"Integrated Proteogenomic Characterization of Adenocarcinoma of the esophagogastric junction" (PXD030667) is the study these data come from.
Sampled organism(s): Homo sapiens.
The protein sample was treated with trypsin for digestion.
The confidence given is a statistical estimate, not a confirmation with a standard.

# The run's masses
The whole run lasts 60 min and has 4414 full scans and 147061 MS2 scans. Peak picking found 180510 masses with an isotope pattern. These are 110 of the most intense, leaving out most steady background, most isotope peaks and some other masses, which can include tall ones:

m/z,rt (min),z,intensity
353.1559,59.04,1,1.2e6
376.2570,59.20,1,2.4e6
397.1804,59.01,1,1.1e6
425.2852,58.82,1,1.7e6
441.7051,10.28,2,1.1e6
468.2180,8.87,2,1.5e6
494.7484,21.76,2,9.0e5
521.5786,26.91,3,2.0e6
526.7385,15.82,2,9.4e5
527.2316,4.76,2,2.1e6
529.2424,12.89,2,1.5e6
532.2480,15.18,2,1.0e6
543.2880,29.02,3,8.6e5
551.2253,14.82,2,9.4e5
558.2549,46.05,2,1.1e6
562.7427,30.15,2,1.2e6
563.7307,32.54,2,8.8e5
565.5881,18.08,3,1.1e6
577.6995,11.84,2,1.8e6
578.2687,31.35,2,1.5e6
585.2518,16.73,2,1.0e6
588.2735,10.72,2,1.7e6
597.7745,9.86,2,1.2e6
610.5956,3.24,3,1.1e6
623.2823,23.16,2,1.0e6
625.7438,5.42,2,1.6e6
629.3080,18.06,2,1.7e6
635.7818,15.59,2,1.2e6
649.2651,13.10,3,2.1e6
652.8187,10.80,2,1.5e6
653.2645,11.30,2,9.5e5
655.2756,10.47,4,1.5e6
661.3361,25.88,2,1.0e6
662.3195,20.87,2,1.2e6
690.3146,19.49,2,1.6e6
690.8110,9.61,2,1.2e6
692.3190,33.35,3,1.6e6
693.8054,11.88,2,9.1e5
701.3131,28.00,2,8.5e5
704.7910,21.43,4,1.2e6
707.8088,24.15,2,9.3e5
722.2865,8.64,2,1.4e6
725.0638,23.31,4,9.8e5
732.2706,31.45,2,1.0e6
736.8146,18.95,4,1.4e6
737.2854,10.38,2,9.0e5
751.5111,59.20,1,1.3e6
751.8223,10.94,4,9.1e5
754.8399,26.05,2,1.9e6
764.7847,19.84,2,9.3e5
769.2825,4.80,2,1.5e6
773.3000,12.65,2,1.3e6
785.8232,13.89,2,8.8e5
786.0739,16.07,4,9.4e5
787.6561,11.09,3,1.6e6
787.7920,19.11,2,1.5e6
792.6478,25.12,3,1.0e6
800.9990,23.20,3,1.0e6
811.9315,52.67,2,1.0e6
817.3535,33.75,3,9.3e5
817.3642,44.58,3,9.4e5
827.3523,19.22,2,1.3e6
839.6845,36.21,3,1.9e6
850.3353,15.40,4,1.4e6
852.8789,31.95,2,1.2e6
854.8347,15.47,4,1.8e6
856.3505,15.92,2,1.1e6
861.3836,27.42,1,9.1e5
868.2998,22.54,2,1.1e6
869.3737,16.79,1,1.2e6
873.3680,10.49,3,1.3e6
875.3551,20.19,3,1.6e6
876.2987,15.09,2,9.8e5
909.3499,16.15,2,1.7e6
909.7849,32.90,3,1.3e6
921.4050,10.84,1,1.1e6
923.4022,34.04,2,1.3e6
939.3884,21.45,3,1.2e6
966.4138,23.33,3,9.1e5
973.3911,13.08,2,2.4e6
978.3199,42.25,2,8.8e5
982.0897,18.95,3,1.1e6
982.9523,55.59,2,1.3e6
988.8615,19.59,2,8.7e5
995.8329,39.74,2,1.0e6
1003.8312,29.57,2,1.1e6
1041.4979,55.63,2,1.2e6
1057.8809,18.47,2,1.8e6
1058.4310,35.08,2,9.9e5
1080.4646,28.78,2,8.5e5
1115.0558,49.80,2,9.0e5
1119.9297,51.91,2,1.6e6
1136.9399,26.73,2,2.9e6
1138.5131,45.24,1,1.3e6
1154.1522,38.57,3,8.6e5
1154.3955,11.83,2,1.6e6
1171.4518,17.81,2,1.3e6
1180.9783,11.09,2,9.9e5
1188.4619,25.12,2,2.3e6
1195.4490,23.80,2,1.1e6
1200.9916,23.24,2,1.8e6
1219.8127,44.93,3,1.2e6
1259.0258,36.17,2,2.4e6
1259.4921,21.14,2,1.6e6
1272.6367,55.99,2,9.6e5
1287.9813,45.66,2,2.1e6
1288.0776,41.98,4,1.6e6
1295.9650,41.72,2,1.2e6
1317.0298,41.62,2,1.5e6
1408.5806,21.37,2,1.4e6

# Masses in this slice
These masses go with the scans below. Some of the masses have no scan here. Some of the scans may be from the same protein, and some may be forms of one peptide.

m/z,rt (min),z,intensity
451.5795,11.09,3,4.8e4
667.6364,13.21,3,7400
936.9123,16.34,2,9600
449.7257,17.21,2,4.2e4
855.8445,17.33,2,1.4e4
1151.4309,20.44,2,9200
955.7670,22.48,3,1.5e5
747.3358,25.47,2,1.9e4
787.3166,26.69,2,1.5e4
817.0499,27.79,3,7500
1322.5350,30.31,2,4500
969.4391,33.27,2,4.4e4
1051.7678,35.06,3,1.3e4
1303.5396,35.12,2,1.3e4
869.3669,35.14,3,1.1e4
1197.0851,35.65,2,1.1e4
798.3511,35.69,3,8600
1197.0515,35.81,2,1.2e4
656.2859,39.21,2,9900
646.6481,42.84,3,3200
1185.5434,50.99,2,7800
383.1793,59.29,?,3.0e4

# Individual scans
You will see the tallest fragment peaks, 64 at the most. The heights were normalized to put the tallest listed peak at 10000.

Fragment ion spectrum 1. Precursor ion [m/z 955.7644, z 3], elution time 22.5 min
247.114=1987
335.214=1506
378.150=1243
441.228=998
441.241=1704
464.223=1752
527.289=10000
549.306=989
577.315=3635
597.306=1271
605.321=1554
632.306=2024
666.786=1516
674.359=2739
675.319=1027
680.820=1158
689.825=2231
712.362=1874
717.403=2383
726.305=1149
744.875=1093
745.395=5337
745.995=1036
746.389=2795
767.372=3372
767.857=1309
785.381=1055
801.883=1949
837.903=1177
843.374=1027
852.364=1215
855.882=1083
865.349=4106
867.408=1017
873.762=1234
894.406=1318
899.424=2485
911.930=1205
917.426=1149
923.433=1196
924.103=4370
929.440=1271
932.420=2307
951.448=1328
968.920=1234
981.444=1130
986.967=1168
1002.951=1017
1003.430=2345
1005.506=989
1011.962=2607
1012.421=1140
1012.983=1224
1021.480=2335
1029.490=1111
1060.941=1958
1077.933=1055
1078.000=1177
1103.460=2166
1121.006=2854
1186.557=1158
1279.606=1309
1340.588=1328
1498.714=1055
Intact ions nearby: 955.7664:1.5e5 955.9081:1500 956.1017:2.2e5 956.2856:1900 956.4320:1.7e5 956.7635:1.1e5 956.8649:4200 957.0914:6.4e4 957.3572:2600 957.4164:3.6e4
Peptide candidates:
#1 APPQTHLPSGASSGTGSASATHGGGS(+79.97)PPGTR [0.55]
#2 APPQTHLPSGASSGTGSASAT(+79.97)HGGGSPPGTR [0.30]
#3 something else [0.15]
The fragments leave the site open.
Fragment assignments, assuming the first: y5 = 527.29 | b7 = 745.40 | y9 = 865.35 | b17++ = 767.37 | b26-H3PO4++ = 1121.01 | int. PPQTHL = 674.36 | y24-H3PO4++ = 1011.96 | a7 = 717.40 | y23-H2O++ = 1003.43 | y16-H3PO4++ = 689.83 | y11 = 1103.46 | b6 = 632.31 | y24++ = 1060.94 | int. PQTH = 464.22 | y14++ = 666.79 | y29-NH3++ = 1340.59 | y22++ = 968.92 | y19-H2O++ = 852.36 | b21-H2O++ = 923.43 | b19-NH3++ = 837.90 | b25-NH3++ = 1078.00 | y23++ = 1012.42 | b23++ = 1029.49 | y20-H3PO4++ = 855.88 | y11-H3PO4 = 1005.51

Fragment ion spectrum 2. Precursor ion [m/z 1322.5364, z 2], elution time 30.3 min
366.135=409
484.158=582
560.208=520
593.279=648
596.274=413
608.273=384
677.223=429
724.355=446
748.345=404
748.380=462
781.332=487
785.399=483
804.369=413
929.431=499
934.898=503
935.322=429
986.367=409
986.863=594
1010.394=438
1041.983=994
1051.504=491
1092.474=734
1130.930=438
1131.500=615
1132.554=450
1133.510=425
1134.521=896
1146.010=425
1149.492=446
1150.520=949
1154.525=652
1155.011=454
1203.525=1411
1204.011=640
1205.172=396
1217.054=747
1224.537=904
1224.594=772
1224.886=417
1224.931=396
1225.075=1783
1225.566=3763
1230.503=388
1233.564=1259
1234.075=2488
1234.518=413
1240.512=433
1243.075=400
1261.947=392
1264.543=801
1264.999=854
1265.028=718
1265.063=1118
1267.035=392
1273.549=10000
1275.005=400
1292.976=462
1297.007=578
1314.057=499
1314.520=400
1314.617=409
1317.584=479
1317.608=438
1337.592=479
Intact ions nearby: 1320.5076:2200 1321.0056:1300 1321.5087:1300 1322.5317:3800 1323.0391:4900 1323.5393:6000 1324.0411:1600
Peptide candidates:
#1 AS(+79.97)PEPQRENAS(+79.97)PAPGTTAEEAMSR [0.30]
#2 AS(+79.97)PEPQRENASPAPGTTAEEAMS(+79.97)R [0.10]
#3 AS(+79.97)PEPQRENASPAPGTT(+79.97)AEEAMSR [0.10]
#4 AS(+79.97)PEPQRENASPAPGT(+79.97)TAEEAMSR [0.10]
#5 something else [0.40]
The fragments leave the site open.
Fragment assignments, assuming the first: precursor-H3PO4++ = 1273.55 | y22++ = 1203.53 | y22-H3PO4++ = 1154.53 | y5 = 593.28 | y11-H2O = 1131.50 | b7-H3PO4 = 748.38 | y21++ = 1155.01 | y13 = 1317.61 | y21-H2O++ = 1146.01

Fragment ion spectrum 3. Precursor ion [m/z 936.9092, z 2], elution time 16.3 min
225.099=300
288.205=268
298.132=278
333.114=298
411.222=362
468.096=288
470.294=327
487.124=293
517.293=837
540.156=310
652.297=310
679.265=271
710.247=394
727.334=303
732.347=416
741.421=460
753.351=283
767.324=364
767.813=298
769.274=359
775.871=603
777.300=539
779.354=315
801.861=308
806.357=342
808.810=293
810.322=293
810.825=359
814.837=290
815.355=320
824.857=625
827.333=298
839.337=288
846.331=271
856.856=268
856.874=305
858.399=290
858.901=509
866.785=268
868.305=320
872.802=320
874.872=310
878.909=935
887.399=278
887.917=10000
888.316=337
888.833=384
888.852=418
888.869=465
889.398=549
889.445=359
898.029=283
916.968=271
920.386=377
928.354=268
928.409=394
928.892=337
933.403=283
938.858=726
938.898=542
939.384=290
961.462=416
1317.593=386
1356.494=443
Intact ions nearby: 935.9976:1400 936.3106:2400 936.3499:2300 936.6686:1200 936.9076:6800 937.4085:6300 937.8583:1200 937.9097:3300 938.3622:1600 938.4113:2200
Peptide candidates:
#1 SHSS(+79.97)PSLHQDEAPTTAK [0.50]
#2 SHSSPS(+79.97)LHQDEAPTTAK [0.25]
#3 SHS(+79.97)SPSLHQDEAPTTAK [0.10]
#4 something else [0.15]
The fragments leave the site open.
Fragment assignments, assuming the first: precursor-H3PO4++ = 887.92 | y5 = 517.29 | y15++ = 824.86 | y15-H3PO4++ = 775.87 | y14-H3PO4++ = 732.35 | precursor-NH3++ = 928.41 | b15-H3PO4++ = 779.35 | b2 = 225.10

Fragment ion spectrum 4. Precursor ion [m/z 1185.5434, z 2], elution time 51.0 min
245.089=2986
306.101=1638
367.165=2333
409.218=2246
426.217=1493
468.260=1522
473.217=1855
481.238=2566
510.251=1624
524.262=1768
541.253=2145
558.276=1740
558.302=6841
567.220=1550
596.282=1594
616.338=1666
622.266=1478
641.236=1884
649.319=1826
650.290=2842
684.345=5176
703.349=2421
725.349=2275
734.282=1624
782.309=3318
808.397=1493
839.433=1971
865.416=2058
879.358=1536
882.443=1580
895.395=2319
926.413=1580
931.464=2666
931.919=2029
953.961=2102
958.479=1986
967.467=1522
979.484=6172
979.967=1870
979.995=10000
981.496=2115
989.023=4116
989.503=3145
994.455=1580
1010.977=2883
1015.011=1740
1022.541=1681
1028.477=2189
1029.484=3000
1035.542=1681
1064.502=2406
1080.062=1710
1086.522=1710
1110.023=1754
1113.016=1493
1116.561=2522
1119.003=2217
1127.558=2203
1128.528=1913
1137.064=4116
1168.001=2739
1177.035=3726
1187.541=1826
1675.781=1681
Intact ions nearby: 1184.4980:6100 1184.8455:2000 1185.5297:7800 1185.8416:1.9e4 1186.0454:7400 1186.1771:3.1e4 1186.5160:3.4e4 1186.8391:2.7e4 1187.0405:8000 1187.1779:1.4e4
Peptide candidates:
#1 QDAPPWGSGVELTHLGS(+79.97)PSAQR [0.90]
Fragment assignments: y5 = 558.30 | y19-H3PO4++ = 979.48 | y7-H3PO4 = 684.35 | precursor-NH3++ = 1177.04 | y7 = 782.31 | int. ELTH = 481.24 | y8 = 895.40 | int. THLG = 409.22 | y19++ = 1028.48 | y18++ = 979.97 | y20-H3PO4++ = 1015.01 | y10-H3PO4 = 1035.54 | y16 = 1675.78 | y17-H3PO4++ = 882.44 | b9-NH3 = 879.36 | y21-NH3++ = 1113.02

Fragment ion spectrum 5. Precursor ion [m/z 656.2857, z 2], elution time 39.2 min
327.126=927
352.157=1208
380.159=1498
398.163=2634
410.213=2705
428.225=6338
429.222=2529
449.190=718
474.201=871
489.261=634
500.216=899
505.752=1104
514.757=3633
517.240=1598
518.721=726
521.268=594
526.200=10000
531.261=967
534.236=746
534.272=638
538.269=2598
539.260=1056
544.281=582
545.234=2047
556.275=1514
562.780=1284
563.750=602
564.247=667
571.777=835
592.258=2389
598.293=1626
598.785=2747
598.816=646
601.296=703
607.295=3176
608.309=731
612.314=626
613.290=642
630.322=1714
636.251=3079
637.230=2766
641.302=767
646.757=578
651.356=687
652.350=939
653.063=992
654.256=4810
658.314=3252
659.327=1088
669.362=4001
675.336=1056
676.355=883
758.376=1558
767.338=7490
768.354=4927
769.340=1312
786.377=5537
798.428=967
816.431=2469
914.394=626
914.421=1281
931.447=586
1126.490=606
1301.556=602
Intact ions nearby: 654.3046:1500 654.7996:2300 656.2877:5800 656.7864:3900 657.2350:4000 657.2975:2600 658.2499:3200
Peptide candidates:
#1 AGGPDFLQPSS(+79.97)R [0.55]
#2 AGGPDFLQPS(+79.97)SR [0.40]
The fragments leave the site open.
Fragment assignments, assuming the first: y4 = 526.20 | y6 = 767.34 | y4-H3PO4 = 428.23 | b8 = 786.38 | b8-H2O = 768.35 | y5 = 654.26 | y6-H3PO4 = 669.36 | y9-H3PO4++ = 514.76 | b7 = 658.31 | precursor-H3PO4++ = 607.30 | y5-H2O = 636.25 | y5-NH3 = 637.23 | b5 = 398.16 | y7-H3PO4 = 816.43 | y10++ = 592.26 | b6 = 545.23 | a7 = 630.32 | a6 = 517.24 | a8 = 758.38 | y5-H3PO4 = 556.28 | b5-H2O = 380.16 | b8-NH3 = 769.34 | y7 = 914.42 | int. GGPD = 327.13 | y11-H3PO4++ = 571.78 | y7-NH3++ = 449.19 | int. PDFLQ = 601.30 | y9++ M+1 = 564.25 | y9 = 1126.49 | y9++ = 563.75 | y8-H3PO4 = 931.45

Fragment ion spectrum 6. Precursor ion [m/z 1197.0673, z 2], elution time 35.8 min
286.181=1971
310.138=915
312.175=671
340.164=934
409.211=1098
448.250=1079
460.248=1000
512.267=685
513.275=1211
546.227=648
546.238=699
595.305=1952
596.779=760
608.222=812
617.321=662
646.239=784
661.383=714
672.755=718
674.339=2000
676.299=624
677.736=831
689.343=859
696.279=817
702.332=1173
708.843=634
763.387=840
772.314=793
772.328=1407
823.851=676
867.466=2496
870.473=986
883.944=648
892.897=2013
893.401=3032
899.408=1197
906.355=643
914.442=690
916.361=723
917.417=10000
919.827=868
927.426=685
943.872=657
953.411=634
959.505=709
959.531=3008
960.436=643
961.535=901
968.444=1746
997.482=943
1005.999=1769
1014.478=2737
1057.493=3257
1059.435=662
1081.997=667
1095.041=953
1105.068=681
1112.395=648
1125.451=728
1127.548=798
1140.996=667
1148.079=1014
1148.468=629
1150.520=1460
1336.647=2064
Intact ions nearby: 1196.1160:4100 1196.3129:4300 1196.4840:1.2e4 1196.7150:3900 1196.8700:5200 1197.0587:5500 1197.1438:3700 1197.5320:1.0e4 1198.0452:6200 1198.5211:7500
Peptide candidates:
#1 GGPQPQHSQPPPQPPAVT(+79.97)PEPVA [0.90]
Fragment assignments: b9 = 917.42 | y10 = 1057.49 | y10-H3PO4 = 959.53 | b10 = 1014.48 | b13 = 1336.65 | a7 = 674.34 | y3 = 286.18 | y6-H3PO4 = 595.31 | b8-NH3 = 772.33 | b9-H2O = 899.41 | b7 = 702.33 | precursor-H3PO4++ = 1148.08 | b4 = 340.16 | y5 = 512.27 | y9 = 960.44 | b14-NH3++ = 708.84

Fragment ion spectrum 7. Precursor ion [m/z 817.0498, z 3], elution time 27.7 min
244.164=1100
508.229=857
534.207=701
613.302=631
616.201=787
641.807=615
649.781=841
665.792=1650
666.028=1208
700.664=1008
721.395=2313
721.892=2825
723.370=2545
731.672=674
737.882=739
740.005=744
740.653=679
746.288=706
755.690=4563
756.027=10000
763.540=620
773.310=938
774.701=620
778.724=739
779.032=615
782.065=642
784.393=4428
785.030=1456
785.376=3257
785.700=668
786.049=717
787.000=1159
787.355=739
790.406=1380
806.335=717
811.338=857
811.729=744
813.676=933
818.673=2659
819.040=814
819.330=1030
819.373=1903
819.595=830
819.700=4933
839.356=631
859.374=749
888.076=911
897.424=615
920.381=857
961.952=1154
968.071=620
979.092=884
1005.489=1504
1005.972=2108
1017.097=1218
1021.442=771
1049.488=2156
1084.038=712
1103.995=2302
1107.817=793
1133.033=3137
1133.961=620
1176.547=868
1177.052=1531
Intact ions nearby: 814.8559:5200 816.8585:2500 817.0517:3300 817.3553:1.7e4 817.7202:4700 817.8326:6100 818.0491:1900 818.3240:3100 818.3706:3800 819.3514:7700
Peptide candidates:
#1 PSPASSQEGS(+79.97)PQLQHHSSGILPK [0.45]
#2 PSPAS(+79.97)SQEGSPQLQHHSSGILPK [0.05]
#3 something else [0.50]
The fragments leave the site open.
Fragment assignments, assuming the first: y21+++ M+1 = 756.03 | y21+++ = 755.69 | precursor-H3PO4+++ = 784.39 | y21++ = 1133.03 | y13++ M+1 = 721.89 | y13++ = 721.40 | y22++ M+1 = 1177.05 | y17++ = 961.95 | y2 = 244.16 | y22++ = 1176.55 | b15++ = 806.34 | y21-H3PO4++ = 1084.04

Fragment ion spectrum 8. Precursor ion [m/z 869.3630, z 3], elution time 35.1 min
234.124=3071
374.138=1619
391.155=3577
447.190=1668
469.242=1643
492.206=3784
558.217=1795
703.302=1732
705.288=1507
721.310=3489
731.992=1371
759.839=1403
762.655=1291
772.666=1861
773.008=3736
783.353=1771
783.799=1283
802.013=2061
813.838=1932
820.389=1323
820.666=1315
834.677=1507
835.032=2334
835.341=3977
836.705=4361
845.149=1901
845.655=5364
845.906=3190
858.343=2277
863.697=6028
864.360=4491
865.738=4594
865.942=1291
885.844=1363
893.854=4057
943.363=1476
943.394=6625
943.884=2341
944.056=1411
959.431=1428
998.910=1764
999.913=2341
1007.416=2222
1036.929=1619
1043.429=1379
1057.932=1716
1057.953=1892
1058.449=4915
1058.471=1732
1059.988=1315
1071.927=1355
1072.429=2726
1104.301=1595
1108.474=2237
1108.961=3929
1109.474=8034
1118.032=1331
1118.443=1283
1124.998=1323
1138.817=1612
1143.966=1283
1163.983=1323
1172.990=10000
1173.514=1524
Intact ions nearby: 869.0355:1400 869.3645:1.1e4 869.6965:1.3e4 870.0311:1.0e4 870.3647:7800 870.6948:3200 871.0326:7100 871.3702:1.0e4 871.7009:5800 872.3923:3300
Peptide candidates:
#1 NFETTQVC(+57.02)NESPHGDGY(+79.97)SSGVIK [0.85]
#2 something else [0.15]
Fragment assignments: y21++ = 1172.99 | y17++ = 943.39 | precursor-NH3+++ = 863.70 | precursor-H3PO4+++ = 836.71 | y16++ = 893.85 | b4 = 492.21 | b3 = 391.16 | b6 = 721.31 | a2 = 234.12 | y20++ = 1108.47 | y18++ = 1007.42 | y15++ = 813.84 | y19++ = 1057.95 | y18-NH3++ = 998.91 | b6-H2O = 703.30 | b3-NH3 = 374.14 | b7 = 820.39 | y21-H2O++ = 1163.98

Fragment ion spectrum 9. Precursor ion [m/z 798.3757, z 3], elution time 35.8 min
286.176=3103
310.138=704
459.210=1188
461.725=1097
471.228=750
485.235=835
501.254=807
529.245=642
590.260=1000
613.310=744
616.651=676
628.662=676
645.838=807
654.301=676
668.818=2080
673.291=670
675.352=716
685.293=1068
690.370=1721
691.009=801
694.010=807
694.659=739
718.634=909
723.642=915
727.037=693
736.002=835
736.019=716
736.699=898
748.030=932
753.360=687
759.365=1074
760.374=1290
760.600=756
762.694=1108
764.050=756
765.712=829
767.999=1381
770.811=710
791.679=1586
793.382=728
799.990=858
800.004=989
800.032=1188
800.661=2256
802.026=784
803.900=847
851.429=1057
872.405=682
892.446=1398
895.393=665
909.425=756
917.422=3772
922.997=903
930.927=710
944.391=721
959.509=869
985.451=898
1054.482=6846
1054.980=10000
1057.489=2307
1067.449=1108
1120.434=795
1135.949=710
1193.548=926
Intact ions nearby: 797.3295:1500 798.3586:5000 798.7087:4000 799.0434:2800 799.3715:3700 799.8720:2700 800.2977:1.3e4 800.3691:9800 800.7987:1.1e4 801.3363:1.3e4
The same neutral mass as scan 6, in a different charge state and at about the same time. Shared peaks include that scan's b9, y3 and y10.
Peptide candidates:
#1 GGPQPQHSQPPPQPPAVT(+79.97)PEPVA [0.60]
#2 something else [0.40]
Fragment assignments: b20++ M+1 = 1054.98 | b20++ = 1054.48 | b9 = 917.42 | y3 = 286.18 | y10 = 1057.49 | b13++ = 668.82 | b18-H3PO4++ = 892.45 | b9++ = 459.21 | b7-NH3 = 685.29 | y10-H3PO4 = 959.51 | precursor-H3PO4+++ = 765.71

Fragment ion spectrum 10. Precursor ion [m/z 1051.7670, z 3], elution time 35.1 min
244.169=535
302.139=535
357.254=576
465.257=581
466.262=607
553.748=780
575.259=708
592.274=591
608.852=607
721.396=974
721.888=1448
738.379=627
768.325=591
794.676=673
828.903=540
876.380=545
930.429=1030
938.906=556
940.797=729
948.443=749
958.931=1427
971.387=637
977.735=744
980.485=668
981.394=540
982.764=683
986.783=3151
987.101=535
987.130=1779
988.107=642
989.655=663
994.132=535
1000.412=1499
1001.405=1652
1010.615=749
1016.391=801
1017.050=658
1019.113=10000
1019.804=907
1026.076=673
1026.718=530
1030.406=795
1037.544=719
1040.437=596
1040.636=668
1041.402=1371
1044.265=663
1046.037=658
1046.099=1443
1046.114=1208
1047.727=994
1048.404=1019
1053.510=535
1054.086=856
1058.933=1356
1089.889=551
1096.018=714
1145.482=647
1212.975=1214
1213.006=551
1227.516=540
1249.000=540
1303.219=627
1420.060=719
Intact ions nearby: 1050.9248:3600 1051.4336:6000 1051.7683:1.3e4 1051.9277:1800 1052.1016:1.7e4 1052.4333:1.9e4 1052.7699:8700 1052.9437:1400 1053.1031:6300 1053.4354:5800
Peptide candidates:
#1 GPGPRPS(+79.97)PAS(+79.97)S(+79.97)QEGS(+79.97)PQLQHHSSGILPK [0.20]
#2 GPGPRPS(+79.97)PASSQEGS(+79.97)PQLQHHS(+79.97)S(+79.97)GILPK [0.05]
#3 something else [0.75]
The fragments leave the site open.
Fragment assignments, assuming the first: precursor-H3PO4+++ = 1019.11 | y26+++ = 1000.41 | precursor-NH3+++ = 1046.10 | y13++ = 721.40 | y11++ = 608.85 | b5 = 465.26 | y3 = 357.25 | b19++ = 1089.89 | y21++ = 1213.01 | y2 = 244.17

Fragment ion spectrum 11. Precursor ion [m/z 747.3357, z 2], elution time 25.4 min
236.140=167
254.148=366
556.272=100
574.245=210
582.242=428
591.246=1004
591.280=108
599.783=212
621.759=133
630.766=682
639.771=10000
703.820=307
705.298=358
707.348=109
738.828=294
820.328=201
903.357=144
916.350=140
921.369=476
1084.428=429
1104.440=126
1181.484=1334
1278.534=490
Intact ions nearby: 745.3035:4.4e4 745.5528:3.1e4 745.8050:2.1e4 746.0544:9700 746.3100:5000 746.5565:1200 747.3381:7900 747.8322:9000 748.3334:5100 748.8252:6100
Peptide candidates:
#1 SKPPYTDY(+79.97)VSTR [0.98]
Fragment assignments: y10++ = 639.77 | y9 = 1181.48 | y9++ = 591.25 | y10-H2O++ = 630.77 | y10 = 1278.53 | y7 = 921.37 | y8 = 1084.43 | y9-H2O++ = 582.24 | y5 = 705.30 | y11++ = 703.82 | precursor-NH3++ = 738.83 | int. PPYTD = 574.25 | y6 = 820.33 | y7-H2O = 903.36 | b5-NH3 = 556.27

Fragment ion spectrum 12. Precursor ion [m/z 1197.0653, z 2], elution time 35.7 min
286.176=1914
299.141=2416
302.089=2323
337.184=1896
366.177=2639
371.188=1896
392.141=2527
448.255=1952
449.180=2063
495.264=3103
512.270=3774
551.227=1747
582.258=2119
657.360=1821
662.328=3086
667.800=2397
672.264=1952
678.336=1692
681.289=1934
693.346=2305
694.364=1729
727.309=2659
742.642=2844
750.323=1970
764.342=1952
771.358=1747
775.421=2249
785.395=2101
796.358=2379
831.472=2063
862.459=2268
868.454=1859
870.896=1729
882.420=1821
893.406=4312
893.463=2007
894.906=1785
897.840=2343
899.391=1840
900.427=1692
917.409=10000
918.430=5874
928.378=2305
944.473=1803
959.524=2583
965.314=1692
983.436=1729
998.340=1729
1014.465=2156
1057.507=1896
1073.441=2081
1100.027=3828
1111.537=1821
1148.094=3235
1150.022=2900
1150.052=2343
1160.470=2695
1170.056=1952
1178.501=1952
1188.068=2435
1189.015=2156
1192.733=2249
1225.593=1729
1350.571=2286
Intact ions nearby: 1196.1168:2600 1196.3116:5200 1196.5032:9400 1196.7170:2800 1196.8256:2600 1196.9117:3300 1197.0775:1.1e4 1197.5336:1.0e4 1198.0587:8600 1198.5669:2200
Same precursor as scan 6 and at about the same time. Recurring here: scan 6's b9, b10, y3, y5 and y10.
Peptide candidates:
#1 GGPQPQHSQPPPQPPAVT(+79.97)PEPVA [0.80]
#2 something else [0.20]
Fragment assignments: b9 = 917.41 | y5 = 512.27 | precursor-H3PO4++ = 1148.09 | y10-H3PO4 = 959.52 | precursor-H2O++ = 1188.07 | y9-H3PO4 = 862.46 | b10 = 1014.47 | int. PAVT(+79.97) = 449.18 | y3 = 286.18 | y10 = 1057.51 | b11 = 1111.54 | b8-H2O = 771.36 | y7-H3PO4 = 694.36

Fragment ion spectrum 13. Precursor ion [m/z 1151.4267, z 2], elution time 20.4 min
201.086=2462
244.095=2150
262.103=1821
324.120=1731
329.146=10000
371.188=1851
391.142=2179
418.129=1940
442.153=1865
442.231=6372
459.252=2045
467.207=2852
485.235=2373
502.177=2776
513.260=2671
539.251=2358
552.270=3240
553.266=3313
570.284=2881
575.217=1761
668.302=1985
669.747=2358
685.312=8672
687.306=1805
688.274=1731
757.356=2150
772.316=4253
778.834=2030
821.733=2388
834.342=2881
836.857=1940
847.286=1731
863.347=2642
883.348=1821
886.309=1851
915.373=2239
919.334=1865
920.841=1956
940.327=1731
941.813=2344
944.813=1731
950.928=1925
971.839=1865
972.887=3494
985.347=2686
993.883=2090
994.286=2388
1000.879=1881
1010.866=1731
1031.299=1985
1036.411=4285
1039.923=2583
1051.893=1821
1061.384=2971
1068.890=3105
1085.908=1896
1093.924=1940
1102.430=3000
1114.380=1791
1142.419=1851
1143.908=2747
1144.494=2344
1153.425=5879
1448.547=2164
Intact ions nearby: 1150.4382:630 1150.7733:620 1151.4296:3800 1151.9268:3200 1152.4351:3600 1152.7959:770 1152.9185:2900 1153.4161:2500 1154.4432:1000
Peptide candidates:
#1 AEQLQDAEEEKDDS(+79.97)NEEEN [0.99]
Fragment assignments: b3 = 329.15 | b6 = 685.31 | b4 = 442.23 | b18-H3PO4++ = 1036.41 | b5-NH3 = 553.27 | b5-H2O = 552.27 | precursor-H3PO4++ = 1102.43 | y9-H3PO4 = 1061.38 | b5 = 570.28 | y4-H2O = 502.18 | b2 = 201.09 | int. QLQD = 485.24 | y3 = 391.14 | y12-H3PO4 = 1448.55 | y2-H2O = 244.10 | y8 = 1031.30 | precursor-H2O++ = 1142.42 | y2 = 262.10

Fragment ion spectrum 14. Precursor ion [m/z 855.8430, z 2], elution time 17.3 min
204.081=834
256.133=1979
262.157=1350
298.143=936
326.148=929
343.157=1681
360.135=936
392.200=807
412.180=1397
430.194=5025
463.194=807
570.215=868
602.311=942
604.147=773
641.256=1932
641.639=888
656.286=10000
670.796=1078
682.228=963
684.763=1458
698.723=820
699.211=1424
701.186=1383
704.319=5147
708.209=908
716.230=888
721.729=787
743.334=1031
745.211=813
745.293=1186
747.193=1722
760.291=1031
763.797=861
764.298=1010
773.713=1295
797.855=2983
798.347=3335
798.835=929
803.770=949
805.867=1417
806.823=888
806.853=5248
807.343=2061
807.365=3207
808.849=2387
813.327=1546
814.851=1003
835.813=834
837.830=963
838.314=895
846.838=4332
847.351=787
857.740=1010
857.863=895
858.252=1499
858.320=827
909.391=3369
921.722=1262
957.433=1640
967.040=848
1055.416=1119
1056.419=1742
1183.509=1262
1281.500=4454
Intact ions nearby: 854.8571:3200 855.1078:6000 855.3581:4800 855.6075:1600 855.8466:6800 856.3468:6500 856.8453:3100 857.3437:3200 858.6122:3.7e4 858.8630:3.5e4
Peptide candidates:
#1 SPASSPEPSS(+79.97)PESESR [0.65]
#2 SPASSPEPS(+79.97)SPESESR [0.25]
The fragments leave the site open.
Fragment assignments, assuming the first: b7 = 656.29 | precursor-H3PO4++ = 806.85 | y6 = 704.32 | b5 = 430.19 | y11 = 1281.50 | precursor-H2O++ = 846.84 | b10-H3PO4 = 909.39 | b3 = 256.13 | y11++ = 641.26 | b4 = 343.16 | y9-H3PO4 = 957.43 | y12++ = 684.76 | b5-H2O = 412.18 | y11-H3PO4 = 1183.51 | y9 = 1055.42 | y14++ M+1 = 764.30 | y14++ = 763.80

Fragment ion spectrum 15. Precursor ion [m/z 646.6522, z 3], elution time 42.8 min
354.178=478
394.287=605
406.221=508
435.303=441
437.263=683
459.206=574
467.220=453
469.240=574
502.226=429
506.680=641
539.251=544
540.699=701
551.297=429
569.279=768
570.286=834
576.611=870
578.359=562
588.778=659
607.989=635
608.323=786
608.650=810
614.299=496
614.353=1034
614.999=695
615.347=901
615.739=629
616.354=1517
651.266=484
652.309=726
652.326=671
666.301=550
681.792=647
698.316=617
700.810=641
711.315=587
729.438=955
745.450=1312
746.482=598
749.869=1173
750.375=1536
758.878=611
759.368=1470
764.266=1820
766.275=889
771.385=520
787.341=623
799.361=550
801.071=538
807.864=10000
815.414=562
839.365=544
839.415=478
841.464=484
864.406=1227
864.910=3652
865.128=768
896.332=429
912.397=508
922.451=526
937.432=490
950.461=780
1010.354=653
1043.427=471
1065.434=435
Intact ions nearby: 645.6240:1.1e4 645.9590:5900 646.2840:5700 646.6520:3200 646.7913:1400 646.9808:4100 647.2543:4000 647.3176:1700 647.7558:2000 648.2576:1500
Peptide candidates:
#1 PILPVGPAQSS(+79.97)LEEQHR [0.45]
#2 PILPVGPAQS(+79.97)SLEEQHR [0.40]
#3 something else [0.15]
The fragments leave the site open.
Fragment assignments, assuming the first: y14++ = 807.86 | b8 = 745.45 | y15++ = 864.41 | y15+++ = 576.61 | y4 = 569.28 | y12-H2O++ = 700.81 | y5 = 698.32 | y14-H3PO4++ = 758.88 | y15-H3PO4++ = 815.41 | y14-NH3++ = 799.36 | y16+++ = 614.30 | int. GPAQ = 354.18 | y8 = 1065.43

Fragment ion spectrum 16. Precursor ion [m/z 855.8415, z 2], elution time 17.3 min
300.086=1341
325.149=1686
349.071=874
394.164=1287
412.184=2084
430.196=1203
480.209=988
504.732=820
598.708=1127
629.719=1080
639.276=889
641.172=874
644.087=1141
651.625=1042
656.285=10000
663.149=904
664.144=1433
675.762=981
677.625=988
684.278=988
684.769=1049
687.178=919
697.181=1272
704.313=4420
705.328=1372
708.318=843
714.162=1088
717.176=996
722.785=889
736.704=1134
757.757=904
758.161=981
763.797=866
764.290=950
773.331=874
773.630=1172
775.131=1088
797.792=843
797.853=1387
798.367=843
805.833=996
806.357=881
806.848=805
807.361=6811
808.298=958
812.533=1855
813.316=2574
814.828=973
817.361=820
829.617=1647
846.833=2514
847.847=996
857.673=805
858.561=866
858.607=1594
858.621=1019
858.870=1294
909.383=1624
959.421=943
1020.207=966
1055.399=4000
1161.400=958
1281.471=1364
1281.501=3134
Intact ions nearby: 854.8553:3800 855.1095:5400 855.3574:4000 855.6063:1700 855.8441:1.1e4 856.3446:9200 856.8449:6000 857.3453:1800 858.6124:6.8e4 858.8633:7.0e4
Peptide candidates:
#1 SPASSPEPSS(+79.97)PESESR [0.80]
#2 SPASSPEPS(+79.97)SPESESR [0.05]
The fragments leave the site open.
Fragment assignments, assuming the first: b7 = 656.29 | y6 = 704.31 | y9 = 1055.40 | y11 = 1281.50 | precursor-H2O++ = 846.83 | b5-H2O = 412.18 | b4-H2O = 325.15 | b10-H3PO4 = 909.38 | b5 = 430.20 | y12++ = 684.77 | y12-H2O++ = 675.76 | y7-H3PO4 = 773.33 | y14++ = 763.80 | precursor-H3PO4++ = 806.85

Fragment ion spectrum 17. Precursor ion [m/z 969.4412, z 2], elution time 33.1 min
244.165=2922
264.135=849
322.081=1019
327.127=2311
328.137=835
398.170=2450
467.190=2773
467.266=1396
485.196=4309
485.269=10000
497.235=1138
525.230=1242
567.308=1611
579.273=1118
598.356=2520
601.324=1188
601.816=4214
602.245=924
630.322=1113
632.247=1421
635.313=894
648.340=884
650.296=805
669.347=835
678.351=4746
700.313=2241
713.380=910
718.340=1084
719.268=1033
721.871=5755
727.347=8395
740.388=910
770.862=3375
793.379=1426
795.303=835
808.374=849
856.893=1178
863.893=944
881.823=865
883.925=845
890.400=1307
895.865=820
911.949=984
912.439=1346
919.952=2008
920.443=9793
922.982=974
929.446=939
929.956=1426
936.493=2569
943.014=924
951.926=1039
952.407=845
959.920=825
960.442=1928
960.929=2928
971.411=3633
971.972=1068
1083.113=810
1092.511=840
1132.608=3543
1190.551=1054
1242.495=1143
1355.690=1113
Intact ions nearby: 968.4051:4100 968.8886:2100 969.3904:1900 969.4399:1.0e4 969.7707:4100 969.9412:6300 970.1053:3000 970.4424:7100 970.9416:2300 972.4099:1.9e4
Peptide candidates:
#1 (-17.03)-QNTASPGS(+79.97)PVNSHLPGSPK [0.99]
Fragment assignments: y5 = 485.27 | precursor-H3PO4++ = 920.44 | y14++ = 727.35 | y15-H3PO4++ = 721.87 | y14-H3PO4++ = 678.35 | b5 = 485.20 | y11 = 1132.61 | y15++ = 770.86 | precursor-NH3++ = 960.93 | y2 = 244.17 | b5-H2O = 467.19 | y9 = 936.49 | y6 = 598.36 | b4 = 398.17 | b3 = 327.13 | precursor-H2O++ = 960.44 | int. PGS(+79.97)PVN = 632.25 | y5-H2O = 467.27 | y12-H3PO4++ = 601.32 | y17++ = 856.89 | y14-H3PO4 = 1355.69 | y14-H2O++ = 718.34 | int. PGS(+79.97) = 322.08 | int. PVNSHL = 648.34 | y12++ = 650.30

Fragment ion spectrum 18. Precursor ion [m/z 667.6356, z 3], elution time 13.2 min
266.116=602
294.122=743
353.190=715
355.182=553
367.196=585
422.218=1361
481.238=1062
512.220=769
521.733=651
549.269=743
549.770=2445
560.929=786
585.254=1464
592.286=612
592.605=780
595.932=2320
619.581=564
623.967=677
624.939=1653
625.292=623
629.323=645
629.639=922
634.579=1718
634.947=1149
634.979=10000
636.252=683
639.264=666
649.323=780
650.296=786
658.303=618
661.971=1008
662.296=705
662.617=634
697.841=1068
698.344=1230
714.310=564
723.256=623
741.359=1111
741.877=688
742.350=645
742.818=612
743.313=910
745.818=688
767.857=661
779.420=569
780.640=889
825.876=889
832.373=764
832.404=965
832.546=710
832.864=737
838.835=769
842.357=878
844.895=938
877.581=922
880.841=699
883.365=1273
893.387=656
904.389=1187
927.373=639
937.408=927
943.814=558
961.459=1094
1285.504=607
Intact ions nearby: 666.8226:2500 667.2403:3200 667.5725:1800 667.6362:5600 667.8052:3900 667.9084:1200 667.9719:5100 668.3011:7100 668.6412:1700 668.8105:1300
Peptide candidates:
#1 KSHS(+79.97)SPSLHQDEAPTTAK [0.65]
#2 KSHSS(+79.97)PSLHQDEAPTTAK [0.25]
#3 KS(+79.97)HSSPSLHQDEAPTTAK [0.05]
The fragments leave the site open.
Fragment assignments, assuming the first: precursor-H3PO4+++ = 634.98 | y16+++ = 595.93 | y17+++ = 624.94 | b10++ = 585.25 | b4-H3PO4 = 422.22 | b16-H2O++ = 883.37 | y13++ M+1 = 698.34 | b8 = 904.39 | y14++ = 741.36 | y13++ = 697.84 | precursor-NH3+++ = 661.97 | y8 = 832.40 | y12++ = 649.32 | b9-H2O++ = 512.22 | y10++ = 549.27 | b15-H2O++ = 832.86 | b3 = 353.19 | y16++ = 893.39 | b14-H3PO4++ = 742.35 | b12-H3PO4++ = 658.30 | b13++ = 742.82

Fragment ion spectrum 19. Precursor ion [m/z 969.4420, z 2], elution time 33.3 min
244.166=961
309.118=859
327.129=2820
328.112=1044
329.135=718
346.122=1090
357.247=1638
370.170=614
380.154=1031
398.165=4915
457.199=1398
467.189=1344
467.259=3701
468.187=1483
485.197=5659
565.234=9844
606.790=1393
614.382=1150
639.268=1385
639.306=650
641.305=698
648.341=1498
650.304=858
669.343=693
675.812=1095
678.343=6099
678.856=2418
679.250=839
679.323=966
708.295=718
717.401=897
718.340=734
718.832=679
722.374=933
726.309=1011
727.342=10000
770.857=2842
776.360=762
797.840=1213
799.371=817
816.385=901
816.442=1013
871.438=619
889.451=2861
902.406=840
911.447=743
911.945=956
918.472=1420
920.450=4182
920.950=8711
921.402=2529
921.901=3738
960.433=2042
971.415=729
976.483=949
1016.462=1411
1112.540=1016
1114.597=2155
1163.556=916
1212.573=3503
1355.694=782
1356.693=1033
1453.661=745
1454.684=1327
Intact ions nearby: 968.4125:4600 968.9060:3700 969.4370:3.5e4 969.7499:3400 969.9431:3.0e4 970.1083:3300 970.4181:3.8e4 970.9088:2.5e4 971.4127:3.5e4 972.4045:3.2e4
Same precursor as scan 17 and at about the same time. A modification may sit on another residue here, which would move the fragments between the two sites. Recurring here: scan 17's b3, b4, b5, y2, y12++, y14++ and y15++.
Peptide candidates:
#1 (-17.03)-QNTASPGSPVNSHLPGS(+79.97)PK [0.99]
Fragment assignments: y14++ = 727.34 | y5 = 565.23 | precursor-H3PO4++ M+1 = 920.95 | b5 = 485.20 | b4 = 398.17 | precursor-H3PO4++ = 920.45 | y5-H3PO4 = 467.26 | y11 = 1212.57 | y15++ = 770.86 | b3 = 327.13 | y11-H3PO4 = 1114.60 | precursor-H2O++ = 960.43 | int. PVNSHL = 648.34 | y4 = 468.19 | y9-H3PO4 = 918.47 | y9 = 1016.46 | a5 = 457.20 | y11++ = 606.79 | b7 = 639.27 | b5-H2O = 467.19 | y14-H3PO4 M+1 = 1356.69 | b4-H2O = 380.15 | b8 = 726.31 | y2 = 244.17 | y7-H3PO4 = 717.40 | b3-H2O = 309.12 | y12++ = 650.30 | y8 = 902.41 | y14-H3PO4 = 1355.69 | y14 = 1453.66 | y14-H2O++ = 718.34 | b8-H2O = 708.30 | y12-H2O++ = 641.31 | y14-NH3++ = 718.83 | a4 = 370.17

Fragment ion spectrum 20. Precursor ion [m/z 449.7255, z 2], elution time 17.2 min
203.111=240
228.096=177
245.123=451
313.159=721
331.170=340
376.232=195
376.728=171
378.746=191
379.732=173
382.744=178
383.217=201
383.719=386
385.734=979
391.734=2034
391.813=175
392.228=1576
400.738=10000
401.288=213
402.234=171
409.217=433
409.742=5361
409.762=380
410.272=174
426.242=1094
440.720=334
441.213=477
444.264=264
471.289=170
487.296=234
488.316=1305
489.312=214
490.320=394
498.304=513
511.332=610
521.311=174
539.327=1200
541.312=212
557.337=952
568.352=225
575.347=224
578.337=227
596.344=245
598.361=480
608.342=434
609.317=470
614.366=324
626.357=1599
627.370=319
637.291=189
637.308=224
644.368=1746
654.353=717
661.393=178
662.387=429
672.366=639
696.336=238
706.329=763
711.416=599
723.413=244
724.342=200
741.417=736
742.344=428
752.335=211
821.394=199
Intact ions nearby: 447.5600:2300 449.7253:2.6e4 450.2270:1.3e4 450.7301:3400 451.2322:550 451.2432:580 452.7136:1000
Peptide candidates:
#1 RSS(+79.97)LLSR [0.55]
#2 RS(+79.97)SLLSR [0.45]
The fragments leave the site open.
Fragment assignments, assuming the first: precursor-H3PO4++ = 400.74 | y6-H3PO4 = 644.37 | b6-H3PO4 = 626.36 | y4 = 488.32 | b5-H3PO4 = 539.33 | b4-H3PO4 = 426.24 | y5-H3PO4 = 557.34 | b6-H2O = 706.33 | b3-H3PO4 = 313.16 | precursor-NH3++ = 441.21 | a5 = 609.32 | y2-NH3 = 245.12 | y6 = 742.34 | precursor-H2O++ = 440.72 | b5 = 637.31 | b6 = 724.34 | y4-NH3 = 471.29

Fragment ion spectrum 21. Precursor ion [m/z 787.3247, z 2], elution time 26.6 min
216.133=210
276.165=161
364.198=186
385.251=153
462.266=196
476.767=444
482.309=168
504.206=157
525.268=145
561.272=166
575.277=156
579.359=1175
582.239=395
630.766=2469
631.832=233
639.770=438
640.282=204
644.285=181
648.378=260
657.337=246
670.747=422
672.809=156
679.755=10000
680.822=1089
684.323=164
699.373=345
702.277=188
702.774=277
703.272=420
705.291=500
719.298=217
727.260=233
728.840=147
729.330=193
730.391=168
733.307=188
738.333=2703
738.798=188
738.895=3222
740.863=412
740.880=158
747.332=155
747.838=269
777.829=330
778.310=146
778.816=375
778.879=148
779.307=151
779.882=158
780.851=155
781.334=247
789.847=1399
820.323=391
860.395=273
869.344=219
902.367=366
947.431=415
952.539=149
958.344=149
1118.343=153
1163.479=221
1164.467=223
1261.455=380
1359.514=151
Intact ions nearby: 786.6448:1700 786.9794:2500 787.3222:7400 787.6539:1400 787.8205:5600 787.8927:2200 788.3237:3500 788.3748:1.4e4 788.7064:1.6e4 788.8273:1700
Relative to scan 11, the neutral mass is about 79.98 Da heavier. Recurring here: scan 11's y5 and y6. Shifted by that mass, divided by the ion's charge: that scan's y9 to 1261.46, y10++ to 679.76.
Peptide candidates:
#1 SKPPYT(+79.97)DY(+79.97)VSTR [0.90]
Fragment assignments: y10++ = 679.76 | precursor-H3PO4++ = 738.33 | y10-H3PO4++ = 630.77 | y5 = 705.29 | y10-H2O++ = 670.75 | y9-H3PO4++ = 582.24 | y6 = 820.32 | y9 = 1261.46 | y9-H3PO4 = 1163.48 | b7 = 869.34 | b2 = 216.13 | y4 = 462.27 | y2 = 276.17 | precursor-H2O++ = 778.31

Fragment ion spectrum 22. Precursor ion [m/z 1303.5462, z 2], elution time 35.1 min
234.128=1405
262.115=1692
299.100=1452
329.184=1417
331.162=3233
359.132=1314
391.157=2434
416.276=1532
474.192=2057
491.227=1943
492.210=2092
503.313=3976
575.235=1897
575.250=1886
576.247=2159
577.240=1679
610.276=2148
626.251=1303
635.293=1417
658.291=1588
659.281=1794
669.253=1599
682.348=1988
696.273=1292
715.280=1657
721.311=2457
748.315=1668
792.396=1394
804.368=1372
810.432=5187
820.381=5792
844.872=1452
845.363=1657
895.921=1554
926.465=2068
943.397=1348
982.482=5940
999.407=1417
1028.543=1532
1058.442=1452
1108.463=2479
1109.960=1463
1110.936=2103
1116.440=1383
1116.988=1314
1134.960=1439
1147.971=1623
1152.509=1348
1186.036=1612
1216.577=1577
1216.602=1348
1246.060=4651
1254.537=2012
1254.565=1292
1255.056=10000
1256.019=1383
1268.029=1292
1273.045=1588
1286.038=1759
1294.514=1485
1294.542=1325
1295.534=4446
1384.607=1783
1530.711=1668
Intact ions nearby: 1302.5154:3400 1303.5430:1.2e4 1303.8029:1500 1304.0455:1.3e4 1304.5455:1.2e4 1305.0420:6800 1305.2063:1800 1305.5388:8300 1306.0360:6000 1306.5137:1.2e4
Same neutral mass as scan 8, at another charge and at about the same time. A modification may sit on another residue here, which would move the fragments between the two sites. Shared peaks include scan 8's b3, b4, b6, b7, y17++ and y20++.
Peptide candidates:
#1 NFETTQVC(+57.02)NES(+79.97)PHGDGYSSGVIK [0.90]
Fragment assignments: y10 = 982.48 | b7 = 820.38 | y8 = 810.43 | y5 = 503.31 | int. TTQ = 331.16 | y20++ = 1108.46 | b6 = 721.31 | b3 = 391.16 | b4 = 492.21 | b4-H2O = 474.19 | b5-H2O = 575.25 | b2 = 262.12 | y14-NH3++ = 748.32 | y16-H3PO4++ = 844.87 | a2 = 234.13 | y17++ = 943.40 | y12 = 1216.60 | precursor-H2O++ = 1294.54 | precursor-H3PO4++ = 1254.57

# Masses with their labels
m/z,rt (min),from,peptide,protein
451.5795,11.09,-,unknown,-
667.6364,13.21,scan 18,KSHS(+79.97)SPSLHQDEAPTTAK (site uncertain),PSD4
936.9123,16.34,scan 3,SHSS(+79.97)PSLHQDEAPTTAK (site uncertain),PSD4
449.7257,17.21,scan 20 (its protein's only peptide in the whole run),RSS(+79.97)LLSR (site uncertain),BCL2L11 (rests on one peptide)
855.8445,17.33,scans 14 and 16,SPASSPEPSS(+79.97)PESESR (site uncertain),PSD4
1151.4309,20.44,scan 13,AEQLQDAEEEKDDS(+79.97)NEEEN,TMX4
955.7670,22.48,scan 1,APPQTHLPSGASSGTGSASATHGGGS(+79.97)PPGTR (site uncertain),BAG6
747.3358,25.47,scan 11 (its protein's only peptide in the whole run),SKPPYTDY(+79.97)VSTR,CILK1 (rests on one peptide)
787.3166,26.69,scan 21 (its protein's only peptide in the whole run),SKPPYT(+79.97)DY(+79.97)VSTR,CILK1 (rests on one peptide)
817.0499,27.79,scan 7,PSPASSQEGS(+79.97)PQLQHHSSGILPK (only a guess),"PSD4, if the peptide is right"
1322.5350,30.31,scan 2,AS(+79.97)PEPQRENAS(+79.97)PAPGTTAEEAMSR (only a guess),"BAG6, if the peptide is right"
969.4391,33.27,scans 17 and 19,(-17.03)-QNTASPGS(+79.97)PVNSHLPGSPK,PSD4
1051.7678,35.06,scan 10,GPGPRPS(+79.97)PAS(+79.97)S(+79.97)QEGS(+79.97)PQLQHHSSGILPK (only a guess),"PSD4, if the peptide is right"
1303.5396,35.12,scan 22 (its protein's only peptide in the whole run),NFETTQVC(+57.02)NES(+79.97)PHGDGYSSGVIK,KIAA0232 (rests on one peptide)
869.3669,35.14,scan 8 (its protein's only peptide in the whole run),NFETTQVC(+57.02)NESPHGDGY(+79.97)SSGVIK,KIAA0232 (rests on one peptide)
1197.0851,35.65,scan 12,GGPQPQHSQPPPQPPAVT(+79.97)PEPVA (uncertain),"BAG6, if the peptide is right"
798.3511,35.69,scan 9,GGPQPQHSQPPPQPPAVT(+79.97)PEPVA (uncertain),"BAG6, if the peptide is right"
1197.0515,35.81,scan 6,GGPQPQHSQPPPQPPAVT(+79.97)PEPVA,BAG6
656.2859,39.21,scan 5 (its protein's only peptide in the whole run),AGGPDFLQPSS(+79.97)R (site uncertain),GASK1B (rests on one peptide)
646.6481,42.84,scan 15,PILPVGPAQSS(+79.97)LEEQHR (site uncertain),PSD4
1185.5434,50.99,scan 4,QDAPPWGSGVELTHLGS(+79.97)PSAQR,PSD4
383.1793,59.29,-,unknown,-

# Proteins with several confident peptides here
- Scans 1 and 6: 2 peptides of Large proline-rich protein BAG6 (BAG6, P46379). These scans cover residues 88-118 and 193-215 of its 1132 residues. Scans 2, 9 and 12 may belong here too.
- Scans 3, 4, 14, 15, 16, 17, 18 and 19: 6 peptides of PH and SEC7 domain-containing protein 4 (PSD4, Q8NDX1). These scans cover residues 102-123, 127-145, 439-454, 912-928 and 1016-1033 of its 1056 residues. Scans 7 and 10 may belong here too.